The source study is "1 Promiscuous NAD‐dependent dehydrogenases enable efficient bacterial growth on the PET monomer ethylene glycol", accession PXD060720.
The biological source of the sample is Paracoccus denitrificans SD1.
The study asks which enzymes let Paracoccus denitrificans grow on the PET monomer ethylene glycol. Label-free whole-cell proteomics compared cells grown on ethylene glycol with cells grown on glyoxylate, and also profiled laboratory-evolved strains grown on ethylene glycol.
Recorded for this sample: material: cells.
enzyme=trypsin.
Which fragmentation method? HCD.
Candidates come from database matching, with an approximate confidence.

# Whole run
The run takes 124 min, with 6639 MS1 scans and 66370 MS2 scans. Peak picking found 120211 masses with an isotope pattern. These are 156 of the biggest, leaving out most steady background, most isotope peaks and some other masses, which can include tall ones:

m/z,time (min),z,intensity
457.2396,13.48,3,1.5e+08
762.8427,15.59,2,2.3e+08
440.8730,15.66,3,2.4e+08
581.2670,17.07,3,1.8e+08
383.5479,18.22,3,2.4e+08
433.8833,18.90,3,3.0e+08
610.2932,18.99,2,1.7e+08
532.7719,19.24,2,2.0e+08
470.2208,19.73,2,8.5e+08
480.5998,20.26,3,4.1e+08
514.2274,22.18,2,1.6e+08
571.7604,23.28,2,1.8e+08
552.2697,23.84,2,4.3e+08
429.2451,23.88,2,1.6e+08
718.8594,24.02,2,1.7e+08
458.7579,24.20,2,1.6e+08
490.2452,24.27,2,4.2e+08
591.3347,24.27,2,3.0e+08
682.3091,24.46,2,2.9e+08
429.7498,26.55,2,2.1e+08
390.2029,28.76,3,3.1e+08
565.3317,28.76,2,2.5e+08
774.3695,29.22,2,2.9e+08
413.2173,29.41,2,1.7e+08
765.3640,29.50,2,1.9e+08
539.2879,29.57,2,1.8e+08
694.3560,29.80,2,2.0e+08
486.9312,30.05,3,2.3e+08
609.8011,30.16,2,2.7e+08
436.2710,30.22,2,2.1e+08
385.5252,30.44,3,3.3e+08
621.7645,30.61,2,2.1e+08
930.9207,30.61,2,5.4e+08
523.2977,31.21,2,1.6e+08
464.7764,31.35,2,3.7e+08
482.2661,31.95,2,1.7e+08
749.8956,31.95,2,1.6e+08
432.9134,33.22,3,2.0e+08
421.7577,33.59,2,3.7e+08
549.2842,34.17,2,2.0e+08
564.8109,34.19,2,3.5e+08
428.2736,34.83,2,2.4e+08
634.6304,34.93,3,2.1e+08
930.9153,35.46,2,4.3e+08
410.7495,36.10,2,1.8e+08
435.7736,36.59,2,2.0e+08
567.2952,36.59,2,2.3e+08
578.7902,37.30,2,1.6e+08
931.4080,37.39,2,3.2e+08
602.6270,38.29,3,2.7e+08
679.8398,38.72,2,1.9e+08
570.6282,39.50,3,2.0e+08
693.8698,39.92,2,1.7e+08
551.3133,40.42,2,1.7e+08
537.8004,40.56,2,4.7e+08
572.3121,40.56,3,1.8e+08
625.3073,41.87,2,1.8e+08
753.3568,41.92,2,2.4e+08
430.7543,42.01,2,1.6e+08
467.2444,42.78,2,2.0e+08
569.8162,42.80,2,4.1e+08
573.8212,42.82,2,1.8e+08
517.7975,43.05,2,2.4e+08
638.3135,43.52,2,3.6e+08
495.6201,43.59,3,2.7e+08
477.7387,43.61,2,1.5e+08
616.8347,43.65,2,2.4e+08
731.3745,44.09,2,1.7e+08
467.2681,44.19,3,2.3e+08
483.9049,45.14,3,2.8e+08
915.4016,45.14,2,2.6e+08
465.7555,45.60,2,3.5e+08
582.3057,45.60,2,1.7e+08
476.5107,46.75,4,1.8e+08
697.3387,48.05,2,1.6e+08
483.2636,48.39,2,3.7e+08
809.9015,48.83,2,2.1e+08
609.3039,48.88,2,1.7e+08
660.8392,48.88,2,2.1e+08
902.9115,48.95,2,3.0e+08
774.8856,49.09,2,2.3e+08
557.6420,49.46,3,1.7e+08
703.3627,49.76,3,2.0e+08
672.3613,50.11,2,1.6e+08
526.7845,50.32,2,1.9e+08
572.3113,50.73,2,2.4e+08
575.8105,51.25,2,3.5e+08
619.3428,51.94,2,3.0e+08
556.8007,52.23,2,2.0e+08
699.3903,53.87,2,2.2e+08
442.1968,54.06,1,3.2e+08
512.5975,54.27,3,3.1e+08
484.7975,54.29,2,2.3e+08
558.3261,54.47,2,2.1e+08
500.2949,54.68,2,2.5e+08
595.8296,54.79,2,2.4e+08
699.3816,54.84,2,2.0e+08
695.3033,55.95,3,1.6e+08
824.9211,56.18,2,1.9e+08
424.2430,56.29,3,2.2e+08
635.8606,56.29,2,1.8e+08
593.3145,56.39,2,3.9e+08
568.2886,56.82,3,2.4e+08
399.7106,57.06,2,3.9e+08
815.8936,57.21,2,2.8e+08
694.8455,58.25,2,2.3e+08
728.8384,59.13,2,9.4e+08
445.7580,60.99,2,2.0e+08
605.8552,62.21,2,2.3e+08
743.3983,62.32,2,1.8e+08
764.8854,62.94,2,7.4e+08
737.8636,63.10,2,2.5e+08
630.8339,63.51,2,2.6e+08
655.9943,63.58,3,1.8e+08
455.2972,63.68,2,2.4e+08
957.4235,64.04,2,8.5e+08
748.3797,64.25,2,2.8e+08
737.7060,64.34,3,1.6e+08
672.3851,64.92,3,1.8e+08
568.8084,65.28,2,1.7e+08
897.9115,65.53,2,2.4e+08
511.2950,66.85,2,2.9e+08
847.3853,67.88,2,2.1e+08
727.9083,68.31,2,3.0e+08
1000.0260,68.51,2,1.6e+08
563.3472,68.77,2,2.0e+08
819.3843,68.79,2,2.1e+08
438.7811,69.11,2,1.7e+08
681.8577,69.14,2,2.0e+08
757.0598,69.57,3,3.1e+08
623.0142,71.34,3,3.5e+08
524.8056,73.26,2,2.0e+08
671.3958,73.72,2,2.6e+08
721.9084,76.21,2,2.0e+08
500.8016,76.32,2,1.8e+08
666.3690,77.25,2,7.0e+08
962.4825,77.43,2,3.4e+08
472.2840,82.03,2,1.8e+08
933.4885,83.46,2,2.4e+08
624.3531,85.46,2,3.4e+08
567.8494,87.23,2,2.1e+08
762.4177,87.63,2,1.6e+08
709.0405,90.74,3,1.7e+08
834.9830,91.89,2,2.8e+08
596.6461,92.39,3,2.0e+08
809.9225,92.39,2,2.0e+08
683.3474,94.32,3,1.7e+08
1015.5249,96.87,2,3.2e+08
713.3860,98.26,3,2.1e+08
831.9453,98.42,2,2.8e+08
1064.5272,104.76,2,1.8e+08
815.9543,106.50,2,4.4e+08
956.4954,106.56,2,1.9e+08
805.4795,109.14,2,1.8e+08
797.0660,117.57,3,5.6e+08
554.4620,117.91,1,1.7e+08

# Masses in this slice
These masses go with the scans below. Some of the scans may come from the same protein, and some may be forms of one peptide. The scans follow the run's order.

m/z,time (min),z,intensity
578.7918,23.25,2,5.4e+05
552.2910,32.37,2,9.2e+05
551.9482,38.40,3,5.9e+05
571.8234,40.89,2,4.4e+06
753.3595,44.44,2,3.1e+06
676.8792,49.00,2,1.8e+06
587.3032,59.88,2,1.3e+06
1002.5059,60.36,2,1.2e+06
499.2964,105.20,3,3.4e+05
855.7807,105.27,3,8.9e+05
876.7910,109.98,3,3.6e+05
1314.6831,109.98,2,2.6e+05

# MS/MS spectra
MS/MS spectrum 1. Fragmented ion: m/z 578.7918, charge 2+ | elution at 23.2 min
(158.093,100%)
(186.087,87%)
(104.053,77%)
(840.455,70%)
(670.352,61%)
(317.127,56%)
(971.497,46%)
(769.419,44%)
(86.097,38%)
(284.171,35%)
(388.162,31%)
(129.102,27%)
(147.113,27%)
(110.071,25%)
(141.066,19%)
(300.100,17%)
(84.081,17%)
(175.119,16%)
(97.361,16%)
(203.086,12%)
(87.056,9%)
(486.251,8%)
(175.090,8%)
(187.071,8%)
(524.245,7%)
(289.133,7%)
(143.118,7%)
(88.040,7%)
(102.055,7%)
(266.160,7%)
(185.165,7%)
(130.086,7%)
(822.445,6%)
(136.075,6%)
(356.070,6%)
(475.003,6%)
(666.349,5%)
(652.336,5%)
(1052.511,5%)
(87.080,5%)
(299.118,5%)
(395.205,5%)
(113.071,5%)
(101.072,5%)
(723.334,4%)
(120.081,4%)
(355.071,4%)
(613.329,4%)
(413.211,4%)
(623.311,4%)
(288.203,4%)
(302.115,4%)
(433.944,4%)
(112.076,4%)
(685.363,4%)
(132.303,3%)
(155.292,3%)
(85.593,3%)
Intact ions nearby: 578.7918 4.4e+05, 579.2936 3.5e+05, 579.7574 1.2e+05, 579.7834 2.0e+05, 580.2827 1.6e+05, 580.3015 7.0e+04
Peptide: NAMAVGSLEHK (confidence 99%)
From: Acyl-CoA dehydrogenase domain protein (Pden_3224, A1B711)
Identified fragments:
  84.08 Imm-K-NH3
  86.10 Imm-L/I
  87.06 a1
  102.06 Imm-E
  104.05 Imm-M
  110.07 Imm-H
  129.10 y1-H2O
  130.09 y1-NH3
  147.11 y1
  158.09 a2
  175.09 internal AM-CO
  186.09 b2
  203.09 internal AM
  266.16 y2-H2O
  284.17 y2
  289.13 a3
  299.12 b3-H2O
  300.10 b3-NH3
  317.13 b3
  388.16 b4
  395.21 y3-H2O
  413.21 y3
  486.25 y9^2
  613.33 y5
  652.34 y6-H2O
  670.35 y6
  769.42 y7
  822.45 y8-H2O
  840.46 y8
  971.50 y9

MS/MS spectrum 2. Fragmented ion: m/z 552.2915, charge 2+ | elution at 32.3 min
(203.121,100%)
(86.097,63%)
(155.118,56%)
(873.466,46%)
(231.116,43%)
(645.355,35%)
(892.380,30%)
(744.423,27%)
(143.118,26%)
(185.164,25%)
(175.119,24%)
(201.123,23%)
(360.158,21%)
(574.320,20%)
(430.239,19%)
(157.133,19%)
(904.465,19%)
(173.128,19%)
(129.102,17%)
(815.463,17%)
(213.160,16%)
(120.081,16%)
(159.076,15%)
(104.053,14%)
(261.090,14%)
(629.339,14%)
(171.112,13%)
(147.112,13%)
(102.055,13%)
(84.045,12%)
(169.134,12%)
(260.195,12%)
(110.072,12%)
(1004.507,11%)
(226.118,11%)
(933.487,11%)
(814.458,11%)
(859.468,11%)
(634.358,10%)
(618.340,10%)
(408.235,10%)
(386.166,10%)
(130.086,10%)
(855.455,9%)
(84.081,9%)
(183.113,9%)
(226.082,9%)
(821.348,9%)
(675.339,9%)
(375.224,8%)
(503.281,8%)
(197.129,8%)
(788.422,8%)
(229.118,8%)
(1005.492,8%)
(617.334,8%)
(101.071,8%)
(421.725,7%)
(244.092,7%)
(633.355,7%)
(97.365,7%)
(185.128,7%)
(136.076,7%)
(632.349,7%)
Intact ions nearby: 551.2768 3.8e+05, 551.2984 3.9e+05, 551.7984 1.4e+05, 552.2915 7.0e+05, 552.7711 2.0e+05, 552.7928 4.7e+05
Peptide: VMEVAAQDIK (confidence 99%)
From: aldehyde dehydrogenase (NAD(+)) (Pden_3211, A1B6Z8)
Identified fragments:
  84.05 Imm-E-H2O
  84.08 Imm-K-NH3
  86.10 Imm-L/I
  101.07 Imm-Q
  102.06 Imm-E
  104.05 Imm-M
  129.10 y1-H2O
  130.09 y1-NH3
  143.12 internal VA-CO
  147.11 y1
  171.11 internal VA
  201.12 internal EV-CO
  203.12 a2
  229.12 internal EV
  231.12 b2
  244.09 internal QD
  260.20 y2
  261.09 internal ME
  360.16 b3
  375.22 y3
  386.17 internal AAQD
  503.28 y4
  574.32 y5
  645.36 y6
  744.42 y7
  855.46 y8-H2O
  873.47 y8
  1004.51 y9

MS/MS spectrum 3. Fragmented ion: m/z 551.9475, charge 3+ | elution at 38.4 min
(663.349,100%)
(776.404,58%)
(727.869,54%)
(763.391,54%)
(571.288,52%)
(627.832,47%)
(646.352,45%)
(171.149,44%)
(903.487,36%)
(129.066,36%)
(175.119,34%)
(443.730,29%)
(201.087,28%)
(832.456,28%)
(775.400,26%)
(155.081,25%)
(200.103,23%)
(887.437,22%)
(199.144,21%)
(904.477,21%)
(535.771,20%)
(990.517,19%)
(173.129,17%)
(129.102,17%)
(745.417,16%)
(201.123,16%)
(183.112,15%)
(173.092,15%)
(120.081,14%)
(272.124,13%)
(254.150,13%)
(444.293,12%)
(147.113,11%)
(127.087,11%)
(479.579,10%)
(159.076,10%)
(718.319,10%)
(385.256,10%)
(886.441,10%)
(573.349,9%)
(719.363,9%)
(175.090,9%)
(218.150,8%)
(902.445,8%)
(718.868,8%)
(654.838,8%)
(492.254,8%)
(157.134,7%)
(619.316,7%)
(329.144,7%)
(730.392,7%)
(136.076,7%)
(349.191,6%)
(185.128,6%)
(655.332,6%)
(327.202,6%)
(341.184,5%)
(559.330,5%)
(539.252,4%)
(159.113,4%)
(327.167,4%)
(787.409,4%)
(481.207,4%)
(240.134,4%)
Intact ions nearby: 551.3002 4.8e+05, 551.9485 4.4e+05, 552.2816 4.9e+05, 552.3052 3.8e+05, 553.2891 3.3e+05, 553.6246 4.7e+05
Peptide: GAAEALASHASDELRR (confidence 99%)
From: Acyl-CoA dehydrogenase domain protein (Pden_3224, A1B711)
Identified fragments:
  129.07 b2
  157.13 internal AL-CO
  159.08 internal AS
  173.09 internal AE-CO
  175.12 y1
  185.13 internal AL
  200.10 b3
  201.09 internal AE
  272.12 internal AAE
  329.14 b4
  492.25 y8^2
  535.77 y9^2
  571.29 y10^2
  573.35 y4
  619.32 y11-NH3^2
  627.83 y11^2
  654.84 y12-NH3^2
  663.35 y12^2
  718.87 y13-H2O^2
  719.36 y13-NH3^2
  727.87 y13^2
  763.39 y14^2
  775.40 y6

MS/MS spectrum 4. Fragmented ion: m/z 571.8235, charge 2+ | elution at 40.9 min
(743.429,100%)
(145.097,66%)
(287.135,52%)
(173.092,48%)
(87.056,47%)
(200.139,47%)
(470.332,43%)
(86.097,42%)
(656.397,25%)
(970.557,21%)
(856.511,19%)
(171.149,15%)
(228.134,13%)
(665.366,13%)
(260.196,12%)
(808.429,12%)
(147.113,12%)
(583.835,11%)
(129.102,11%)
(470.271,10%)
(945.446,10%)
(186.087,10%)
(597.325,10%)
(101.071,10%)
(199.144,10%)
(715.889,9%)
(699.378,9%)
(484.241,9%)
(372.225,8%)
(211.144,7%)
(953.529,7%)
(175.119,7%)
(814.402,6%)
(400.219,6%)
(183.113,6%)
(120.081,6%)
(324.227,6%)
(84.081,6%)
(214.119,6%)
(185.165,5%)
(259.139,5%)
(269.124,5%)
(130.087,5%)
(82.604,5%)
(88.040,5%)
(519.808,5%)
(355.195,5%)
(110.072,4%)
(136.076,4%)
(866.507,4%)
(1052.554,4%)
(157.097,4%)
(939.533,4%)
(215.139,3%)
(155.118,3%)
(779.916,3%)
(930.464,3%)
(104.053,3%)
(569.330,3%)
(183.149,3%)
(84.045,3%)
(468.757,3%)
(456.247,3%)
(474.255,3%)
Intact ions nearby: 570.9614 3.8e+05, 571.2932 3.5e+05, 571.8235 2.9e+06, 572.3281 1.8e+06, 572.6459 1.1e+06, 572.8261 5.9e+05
Peptide: TANISGEPLLK (confidence 99%)
From: Ribose ABC transporter ATP-binding protein / fructose ABC transporter ATP-binding protein / mannose ABC transporter ATP-binding protein (Pden_0503, A1AZC1)
Identified fragments:
  84.05 Imm-E-H2O
  84.08 Imm-K-NH3
  86.10 Imm-L/I
  87.06 Imm-N
  129.10 y1-H2O
  130.09 y1-NH3
  145.10 a2
  147.11 y1
  173.09 b2
  183.15 internal PL-CO
  186.09 internal AN
  200.14 internal NI-CO
  211.14 internal PL
  228.13 internal NI
  259.14 a3
  260.20 y2
  269.12 b3-H2O
  287.14 b3
  324.23 internal PLL
  372.23 a4
  400.22 b4
  470.33 y4
  656.40 y6
  743.43 y7
  856.51 y8
  953.53 y9-NH3
  970.56 y9

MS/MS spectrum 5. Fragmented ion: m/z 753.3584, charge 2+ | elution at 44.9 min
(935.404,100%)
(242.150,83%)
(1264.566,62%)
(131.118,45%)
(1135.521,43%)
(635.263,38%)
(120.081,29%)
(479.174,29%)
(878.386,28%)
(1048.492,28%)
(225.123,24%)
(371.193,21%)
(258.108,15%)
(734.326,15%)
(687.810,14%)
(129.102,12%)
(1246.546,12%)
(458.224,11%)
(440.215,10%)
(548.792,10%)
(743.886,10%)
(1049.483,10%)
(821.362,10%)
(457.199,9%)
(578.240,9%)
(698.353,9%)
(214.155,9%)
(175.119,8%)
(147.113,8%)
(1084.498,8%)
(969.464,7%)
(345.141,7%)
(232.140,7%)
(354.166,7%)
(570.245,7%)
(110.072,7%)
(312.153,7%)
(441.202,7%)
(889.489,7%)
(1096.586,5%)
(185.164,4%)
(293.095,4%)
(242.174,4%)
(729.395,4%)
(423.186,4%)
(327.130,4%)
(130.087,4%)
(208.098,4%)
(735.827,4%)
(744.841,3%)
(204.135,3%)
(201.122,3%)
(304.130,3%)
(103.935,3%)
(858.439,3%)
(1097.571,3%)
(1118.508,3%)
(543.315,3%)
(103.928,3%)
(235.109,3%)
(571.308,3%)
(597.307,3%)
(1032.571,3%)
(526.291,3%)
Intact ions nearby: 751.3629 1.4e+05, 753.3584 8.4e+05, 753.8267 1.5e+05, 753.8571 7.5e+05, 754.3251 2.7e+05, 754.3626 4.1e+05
Peptide: unassigned

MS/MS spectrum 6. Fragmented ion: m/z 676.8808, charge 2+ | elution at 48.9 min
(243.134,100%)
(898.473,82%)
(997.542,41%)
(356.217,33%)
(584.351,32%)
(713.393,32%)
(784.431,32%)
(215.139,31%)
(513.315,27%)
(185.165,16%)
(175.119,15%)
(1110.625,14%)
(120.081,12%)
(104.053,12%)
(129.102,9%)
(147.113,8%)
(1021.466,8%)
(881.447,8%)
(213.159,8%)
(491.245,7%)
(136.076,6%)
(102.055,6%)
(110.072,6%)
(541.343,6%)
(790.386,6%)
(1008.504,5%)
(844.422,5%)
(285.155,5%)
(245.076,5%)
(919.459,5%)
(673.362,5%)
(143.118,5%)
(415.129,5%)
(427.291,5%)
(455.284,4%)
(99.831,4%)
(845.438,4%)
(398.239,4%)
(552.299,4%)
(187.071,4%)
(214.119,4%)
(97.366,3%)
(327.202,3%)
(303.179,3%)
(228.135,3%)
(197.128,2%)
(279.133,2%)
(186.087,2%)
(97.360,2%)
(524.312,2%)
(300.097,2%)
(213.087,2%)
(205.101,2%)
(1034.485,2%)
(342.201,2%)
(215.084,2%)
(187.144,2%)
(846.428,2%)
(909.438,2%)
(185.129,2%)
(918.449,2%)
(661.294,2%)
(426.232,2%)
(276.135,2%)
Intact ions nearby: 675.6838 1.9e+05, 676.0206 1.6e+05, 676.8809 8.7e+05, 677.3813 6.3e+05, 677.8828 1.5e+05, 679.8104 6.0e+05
Peptide: LEIVNAEAPIQR (confidence 99%)
From: Glutathione-dependent formaldehyde-activating enzyme (gfa, A1AXY8)
Identified fragments:
  102.06 Imm-E
  175.12 y1
  185.17 internal IV-CO
  186.09 internal NA
  213.16 internal IV
  214.12 internal VN
  215.14 a2
  243.13 b2
  285.16 internal VNA
  303.18 y2
  327.20 internal IVN
  342.20 internal EIV
  356.22 b3
  398.24 internal IVNA
  427.29 a4
  455.28 b4
  513.32 y4
  552.30 b5-NH3
  584.35 y5
  713.39 y6
  784.43 y7
  881.45 y8-NH3
  898.47 y8
  997.54 y9
  1110.63 y10

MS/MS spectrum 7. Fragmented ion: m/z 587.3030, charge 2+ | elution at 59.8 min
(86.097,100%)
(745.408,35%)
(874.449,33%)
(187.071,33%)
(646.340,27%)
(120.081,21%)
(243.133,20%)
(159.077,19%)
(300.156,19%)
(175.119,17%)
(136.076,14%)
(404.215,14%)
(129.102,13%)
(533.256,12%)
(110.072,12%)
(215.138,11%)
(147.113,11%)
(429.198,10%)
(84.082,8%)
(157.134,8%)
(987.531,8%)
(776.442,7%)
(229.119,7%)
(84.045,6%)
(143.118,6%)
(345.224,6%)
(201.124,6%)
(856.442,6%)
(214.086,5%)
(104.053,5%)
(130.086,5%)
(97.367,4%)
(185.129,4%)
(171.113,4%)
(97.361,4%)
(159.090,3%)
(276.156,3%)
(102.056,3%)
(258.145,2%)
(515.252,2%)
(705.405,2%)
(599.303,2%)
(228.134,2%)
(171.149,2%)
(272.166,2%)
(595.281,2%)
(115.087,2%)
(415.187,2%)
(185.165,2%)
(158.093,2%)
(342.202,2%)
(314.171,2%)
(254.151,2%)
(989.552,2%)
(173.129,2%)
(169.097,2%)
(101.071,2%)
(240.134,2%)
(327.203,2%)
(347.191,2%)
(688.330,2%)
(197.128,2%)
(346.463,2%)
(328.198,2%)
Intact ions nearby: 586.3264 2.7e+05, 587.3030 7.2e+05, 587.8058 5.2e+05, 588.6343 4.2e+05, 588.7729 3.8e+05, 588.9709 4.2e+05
Peptide: DALEVLEGAEK (confidence 99%)
From: Glutathione-dependent formaldehyde-activating enzyme (gfa, A1AXY8)
Identified fragments:
  84.05 Imm-E-H2O
  84.08 Imm-K-NH3
  86.10 Imm-L/I
  102.06 Imm-E
  129.10 y1-H2O
  130.09 y1-NH3
  147.11 y1
  157.13 internal AL-CO
  159.08 a2
  185.13 internal AL
  187.07 b2
  201.12 internal EV-CO
  215.14 internal LE-CO
  229.12 internal EV
  243.13 internal LE
  258.15 y2-H2O
  276.16 y2
  300.16 b3
  314.17 internal ALE
  342.20 internal LEV
  347.19 y3
  404.22 y4
  429.20 b4
  533.26 y5
  646.34 y6
  745.41 y7
  856.44 y8-H2O
  874.45 y8
  987.53 y9

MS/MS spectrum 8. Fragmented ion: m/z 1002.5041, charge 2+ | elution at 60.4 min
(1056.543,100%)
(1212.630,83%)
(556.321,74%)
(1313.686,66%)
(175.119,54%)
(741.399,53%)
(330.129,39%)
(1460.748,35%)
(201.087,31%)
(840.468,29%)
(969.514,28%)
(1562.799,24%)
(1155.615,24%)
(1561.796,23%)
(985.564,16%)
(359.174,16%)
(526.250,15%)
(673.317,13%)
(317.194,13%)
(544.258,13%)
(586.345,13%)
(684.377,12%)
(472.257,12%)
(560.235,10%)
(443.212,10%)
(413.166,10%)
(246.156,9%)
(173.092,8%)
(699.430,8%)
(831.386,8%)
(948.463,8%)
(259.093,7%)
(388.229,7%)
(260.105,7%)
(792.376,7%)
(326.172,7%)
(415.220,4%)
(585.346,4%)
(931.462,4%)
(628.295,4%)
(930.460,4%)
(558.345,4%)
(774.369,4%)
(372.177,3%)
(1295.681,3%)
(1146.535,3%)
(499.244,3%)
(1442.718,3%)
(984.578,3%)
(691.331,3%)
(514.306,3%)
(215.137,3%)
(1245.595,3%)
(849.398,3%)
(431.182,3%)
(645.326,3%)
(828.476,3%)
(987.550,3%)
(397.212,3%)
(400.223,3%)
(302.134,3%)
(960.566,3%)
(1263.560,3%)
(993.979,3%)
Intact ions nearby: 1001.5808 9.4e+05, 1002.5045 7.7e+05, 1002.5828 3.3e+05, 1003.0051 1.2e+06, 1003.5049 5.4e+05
Peptide: AEELTFTGVSEVGQPAAAAR (confidence 99%)
From: aldehyde dehydrogenase (NAD(+)) (Pden_3211, A1B6Z8)
Identified fragments:
  173.09 a2
  175.12 y1
  201.09 b2
  215.14 internal LT
  246.16 y2
  259.09 internal EE
  302.13 a3
  317.19 y3
  330.13 b3
  372.18 internal EEL
  388.23 y4
  415.22 a4
  443.21 b4
  526.25 b5-H2O
  544.26 b5
  556.32 y6
  673.32 b6-H2O
  684.38 y7
  691.33 b6
  741.40 y8
  774.37 b7-H2O
  792.38 b7
  831.39 b8-H2O
  840.47 y9
  849.40 b8
  930.46 b9-H2O
  931.46 b9-H2O+i
  948.46 b9
  969.51 y10
  1056.54 y11
  1146.54 b11-H2O
  1155.62 y12
  1212.63 y13
  1245.60 b12-H2O
  1295.68 y14-H2O
  1313.69 y14
  1460.75 y15
  1561.80 y16
  1562.80 y16+i

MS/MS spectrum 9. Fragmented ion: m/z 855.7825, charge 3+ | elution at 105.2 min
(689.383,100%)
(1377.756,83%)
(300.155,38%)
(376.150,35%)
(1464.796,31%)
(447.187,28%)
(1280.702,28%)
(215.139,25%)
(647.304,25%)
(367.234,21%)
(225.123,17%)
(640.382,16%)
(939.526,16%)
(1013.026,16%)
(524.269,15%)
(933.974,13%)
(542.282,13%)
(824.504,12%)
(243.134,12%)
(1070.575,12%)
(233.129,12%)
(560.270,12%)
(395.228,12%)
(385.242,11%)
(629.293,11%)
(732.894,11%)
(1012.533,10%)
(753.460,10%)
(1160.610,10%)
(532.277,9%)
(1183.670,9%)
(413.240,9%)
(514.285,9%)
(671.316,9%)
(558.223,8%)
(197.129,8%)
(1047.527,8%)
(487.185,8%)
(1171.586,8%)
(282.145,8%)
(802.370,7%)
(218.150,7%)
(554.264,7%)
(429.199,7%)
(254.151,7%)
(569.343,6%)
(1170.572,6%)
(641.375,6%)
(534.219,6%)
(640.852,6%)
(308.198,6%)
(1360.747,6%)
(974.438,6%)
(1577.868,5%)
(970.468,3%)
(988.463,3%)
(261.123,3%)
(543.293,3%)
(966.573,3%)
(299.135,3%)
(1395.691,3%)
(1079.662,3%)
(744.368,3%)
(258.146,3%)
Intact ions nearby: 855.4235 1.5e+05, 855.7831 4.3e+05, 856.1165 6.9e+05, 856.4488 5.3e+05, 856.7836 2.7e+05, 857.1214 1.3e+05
Peptide: ELGLEPYDALSPPLMDAIATHIAK (confidence 99%)
From: Glutathione-dependent formaldehyde-activating enzyme (gfa, A1AXY8)
Identified fragments:
  215.14 a2
  218.15 y2
  225.12 b2-H2O
  233.13 internal PY-CO
  243.13 b2
  261.12 internal PY
  282.15 b3-H2O
  300.16 b3
  308.20 internal PPL
  376.15 internal PYD
  385.24 a4
  395.23 b4-H2O
  413.24 b4
  447.19 internal PYDA
  514.29 a5
  524.27 b5-H2O
  542.28 b5
  554.26 internal PPLMD
  560.27 internal PYDAL
  569.34 y5
  640.38 y6
  640.85 y12^2
  647.30 internal PYDALS
  689.38 y13^2
  732.89 y14^2
  753.46 y7
  824.50 y8
  939.53 y9
  970.47 b9-H2O
  988.46 b9
  1012.53 y19^2
  1013.03 y19^2+i
  1070.58 y10
  1170.57 b11-H2O
  1183.67 y11
  1280.70 y12
  1360.75 y13-NH3
  1377.76 y13
  1464.80 y14
  1577.87 y15

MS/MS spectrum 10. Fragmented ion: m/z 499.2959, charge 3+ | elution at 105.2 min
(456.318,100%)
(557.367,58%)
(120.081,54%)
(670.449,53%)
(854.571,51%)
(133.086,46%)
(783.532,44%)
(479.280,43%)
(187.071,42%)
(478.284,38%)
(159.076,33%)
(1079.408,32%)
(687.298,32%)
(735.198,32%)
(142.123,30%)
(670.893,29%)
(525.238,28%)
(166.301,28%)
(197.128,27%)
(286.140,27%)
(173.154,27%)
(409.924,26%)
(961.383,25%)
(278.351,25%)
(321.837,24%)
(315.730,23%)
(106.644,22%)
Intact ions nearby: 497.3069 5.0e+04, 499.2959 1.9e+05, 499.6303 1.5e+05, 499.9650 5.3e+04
Peptide: ADAGDLVALLTPVIK (confidence 90%)
From: Acyl-CoA dehydrogenase domain protein (Pden_3224, A1B711)
Identified fragments:
  159.08 a2
  187.07 b2
  197.13 internal PV
  286.14 internal GDL
  456.32 y4
  557.37 y5
  670.45 y6
  783.53 y7
  854.57 y8

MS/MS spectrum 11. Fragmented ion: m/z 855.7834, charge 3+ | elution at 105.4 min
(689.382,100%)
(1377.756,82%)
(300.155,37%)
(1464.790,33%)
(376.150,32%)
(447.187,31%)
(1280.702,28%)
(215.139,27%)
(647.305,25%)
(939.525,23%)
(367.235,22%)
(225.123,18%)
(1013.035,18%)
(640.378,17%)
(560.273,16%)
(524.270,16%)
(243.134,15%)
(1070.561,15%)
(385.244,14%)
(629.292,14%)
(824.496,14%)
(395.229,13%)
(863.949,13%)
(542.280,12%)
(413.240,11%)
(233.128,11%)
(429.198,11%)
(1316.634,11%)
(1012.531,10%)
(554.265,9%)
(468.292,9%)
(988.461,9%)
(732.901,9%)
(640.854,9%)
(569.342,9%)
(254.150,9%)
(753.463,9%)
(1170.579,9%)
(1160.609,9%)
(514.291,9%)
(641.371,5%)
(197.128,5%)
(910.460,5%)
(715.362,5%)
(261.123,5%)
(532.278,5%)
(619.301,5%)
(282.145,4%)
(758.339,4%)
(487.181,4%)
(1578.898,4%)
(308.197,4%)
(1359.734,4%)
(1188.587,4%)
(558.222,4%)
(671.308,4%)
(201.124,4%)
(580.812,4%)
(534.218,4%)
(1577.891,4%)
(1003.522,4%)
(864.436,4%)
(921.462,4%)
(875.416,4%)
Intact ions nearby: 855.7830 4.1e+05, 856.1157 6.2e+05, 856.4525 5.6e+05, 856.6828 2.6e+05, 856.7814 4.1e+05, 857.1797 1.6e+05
The same precursor as scan 9 and at about the same time. Recurring here: scan 9's y10, y12, y12^2, y13, y13^2, y14, y14^2 and y19^2.
Peptide: ELGLEPYDALSPPLMDAIATHIAK (confidence 99%)
From: Glutathione-dependent formaldehyde-activating enzyme (gfa, A1AXY8)
Identified fragments:
  201.12 y2-NH3
  215.14 a2
  225.12 b2-H2O
  233.13 internal PY-CO
  243.13 b2
  261.12 internal PY
  282.15 b3-H2O
  300.16 b3
  308.20 internal PPL
  376.15 internal PYD
  385.24 a4
  395.23 b4-H2O
  413.24 b4
  447.19 internal PYDA
  468.29 y4
  524.27 b5-H2O
  542.28 b5
  554.27 internal PPLMD
  560.27 internal PYDAL
  569.34 y5
  640.38 y6
  640.85 y12^2
  647.31 internal PYDALS
  689.38 y13^2
  732.90 y14^2
  753.46 y7
  824.50 y8
  939.53 y9
  988.46 b9
  1003.52 y19-H2O^2
  1012.53 y19^2
  1013.04 y19^2+i
  1070.56 y10
  1170.58 b11-H2O
  1188.59 b11
  1280.70 y12
  1359.73 y13-H2O
  1377.76 y13
  1464.79 y14

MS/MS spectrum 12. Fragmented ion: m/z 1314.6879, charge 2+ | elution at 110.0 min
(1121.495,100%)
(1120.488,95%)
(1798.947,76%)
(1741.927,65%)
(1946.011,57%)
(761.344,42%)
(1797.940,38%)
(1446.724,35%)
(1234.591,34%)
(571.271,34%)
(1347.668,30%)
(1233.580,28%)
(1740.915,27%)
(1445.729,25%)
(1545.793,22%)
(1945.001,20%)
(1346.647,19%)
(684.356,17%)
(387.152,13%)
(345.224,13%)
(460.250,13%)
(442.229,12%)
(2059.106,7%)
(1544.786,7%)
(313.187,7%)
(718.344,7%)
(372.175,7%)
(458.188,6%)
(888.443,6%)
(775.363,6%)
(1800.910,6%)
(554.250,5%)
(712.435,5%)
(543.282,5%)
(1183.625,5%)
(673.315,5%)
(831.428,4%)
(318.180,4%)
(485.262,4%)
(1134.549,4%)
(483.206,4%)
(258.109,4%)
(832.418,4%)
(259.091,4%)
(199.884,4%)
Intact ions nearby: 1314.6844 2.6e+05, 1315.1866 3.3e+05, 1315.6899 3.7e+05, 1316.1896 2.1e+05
Peptide: IAQEEIFGPVVVIIPFDGEDDAVR (confidence 90%)
From: aldehyde dehydrogenase (NAD(+)) (Pden_3211, A1B6Z8)
Identified fragments:
  258.11 internal QE
  259.09 internal EE
  313.19 b3
  318.18 internal IFG
  345.22 y3
  372.18 internal EEI
  387.15 internal QEE
  442.23 b4
  458.19 internal AQEE
  460.25 y4
  554.25 b5-NH3
  571.27 b5
  684.36 b6
  761.34 y7
  831.43 b7
  888.44 b8
  1120.49 y10
  1121.50 y10+i
  1183.63 b11
  1233.58 y11
  1234.59 y11+i
  1346.65 y12
  1445.73 y13
  1446.72 y13+i
  1544.79 y14
  1740.92 y16
  1797.94 y17
  1798.95 y17+i
  1945.00 y18

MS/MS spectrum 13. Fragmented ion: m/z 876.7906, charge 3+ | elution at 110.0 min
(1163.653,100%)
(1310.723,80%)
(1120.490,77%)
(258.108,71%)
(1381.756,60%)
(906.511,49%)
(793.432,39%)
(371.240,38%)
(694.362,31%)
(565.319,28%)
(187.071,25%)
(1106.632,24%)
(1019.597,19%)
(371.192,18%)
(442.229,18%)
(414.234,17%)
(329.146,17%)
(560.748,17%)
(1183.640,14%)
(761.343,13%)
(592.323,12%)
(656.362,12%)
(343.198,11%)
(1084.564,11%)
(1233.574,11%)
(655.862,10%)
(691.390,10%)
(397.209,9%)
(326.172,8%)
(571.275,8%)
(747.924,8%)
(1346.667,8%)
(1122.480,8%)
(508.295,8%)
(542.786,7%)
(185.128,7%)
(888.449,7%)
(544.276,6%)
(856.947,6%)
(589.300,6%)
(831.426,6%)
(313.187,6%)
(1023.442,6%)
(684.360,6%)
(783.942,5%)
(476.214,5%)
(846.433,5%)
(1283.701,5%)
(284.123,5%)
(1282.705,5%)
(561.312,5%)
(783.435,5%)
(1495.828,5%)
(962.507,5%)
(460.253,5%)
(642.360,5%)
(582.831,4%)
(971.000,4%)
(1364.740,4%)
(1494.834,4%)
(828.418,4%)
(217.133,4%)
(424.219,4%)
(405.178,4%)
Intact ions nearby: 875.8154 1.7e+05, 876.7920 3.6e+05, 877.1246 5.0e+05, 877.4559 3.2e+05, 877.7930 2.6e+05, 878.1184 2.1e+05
The same neutral mass as scan 12, in a different charge state and at about the same time. Shared peaks include scan 12's b7, b8, b11, y4, y7, y10, y11 and y12.
Peptide: IAQEEIFGPVVVIIPFDGEDDAVR (confidence 99%)
From: aldehyde dehydrogenase (NAD(+)) (Pden_3211, A1B6Z8)
Identified fragments:
  185.13 b2
  313.19 b3
  329.15 internal AQE
  414.23 a4
  424.22 b4-H2O
  442.23 b4
  460.25 y4
  560.75 y10^2
  571.28 b5
  656.36 a6
  684.36 b6
  761.34 y7
  831.43 b7
  888.45 b8
  1023.44 y9
  1084.56 b10
  1120.49 y10
  1183.64 b11
  1233.57 y11
  1282.71 b12
  1283.70 b12+i
  1346.67 y12

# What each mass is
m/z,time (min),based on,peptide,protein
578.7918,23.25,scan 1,NAMAVGSLEHK,Acyl-CoA dehydrogenase domain protein (A1B711)
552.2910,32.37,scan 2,VMEVAAQDIK,aldehyde dehydrogenase (NAD(+)) (A1B6Z8)
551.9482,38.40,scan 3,GAAEALASHASDELRR,Acyl-CoA dehydrogenase domain protein (A1B711)
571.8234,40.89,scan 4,TANISGEPLLK,Ribose ABC transporter ATP-binding protein / fructose ABC transporter ATP-binding protein / mannose ABC transporter ATP-binding protein (A1AZC1)
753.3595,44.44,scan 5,unlabelled,-
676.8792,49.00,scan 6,LEIVNAEAPIQR,gfa
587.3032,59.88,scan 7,DALEVLEGAEK,gfa
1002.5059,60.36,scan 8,AEELTFTGVSEVGQPAAAAR,aldehyde dehydrogenase (NAD(+)) (A1B6Z8)
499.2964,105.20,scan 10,ADAGDLVALLTPVIK,Acyl-CoA dehydrogenase domain protein (A1B711)
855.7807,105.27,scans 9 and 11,ELGLEPYDALSPPLMDAIATHIAK,gfa
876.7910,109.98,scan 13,IAQEEIFGPVVVIIPFDGEDDAVR,aldehyde dehydrogenase (NAD(+)) (A1B6Z8)
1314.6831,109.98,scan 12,IAQEEIFGPVVVIIPFDGEDDAVR,aldehyde dehydrogenase (NAD(+)) (A1B6Z8)

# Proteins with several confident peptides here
- Scans 1, 3 and 10: 3 peptides of Acyl-CoA dehydrogenase domain protein (Pden_3224, A1B711). These scans cover residues 133-148, 247-257 and 380-394 of its 584 residues.
- Scans 2, 8, 12 and 13: 3 peptides of aldehyde dehydrogenase (NAD(+)) (Pden_3211, A1B6Z8). These scans cover residues 87-106, 237-246 and 380-403 of its 477 residues.
- Scans 6, 7, 9 and 11: 3 peptides of Glutathione-dependent formaldehyde-activating enzyme (gfa, A1AXY8). These scans cover residues 74-96 and 164-187 of its 194 residues.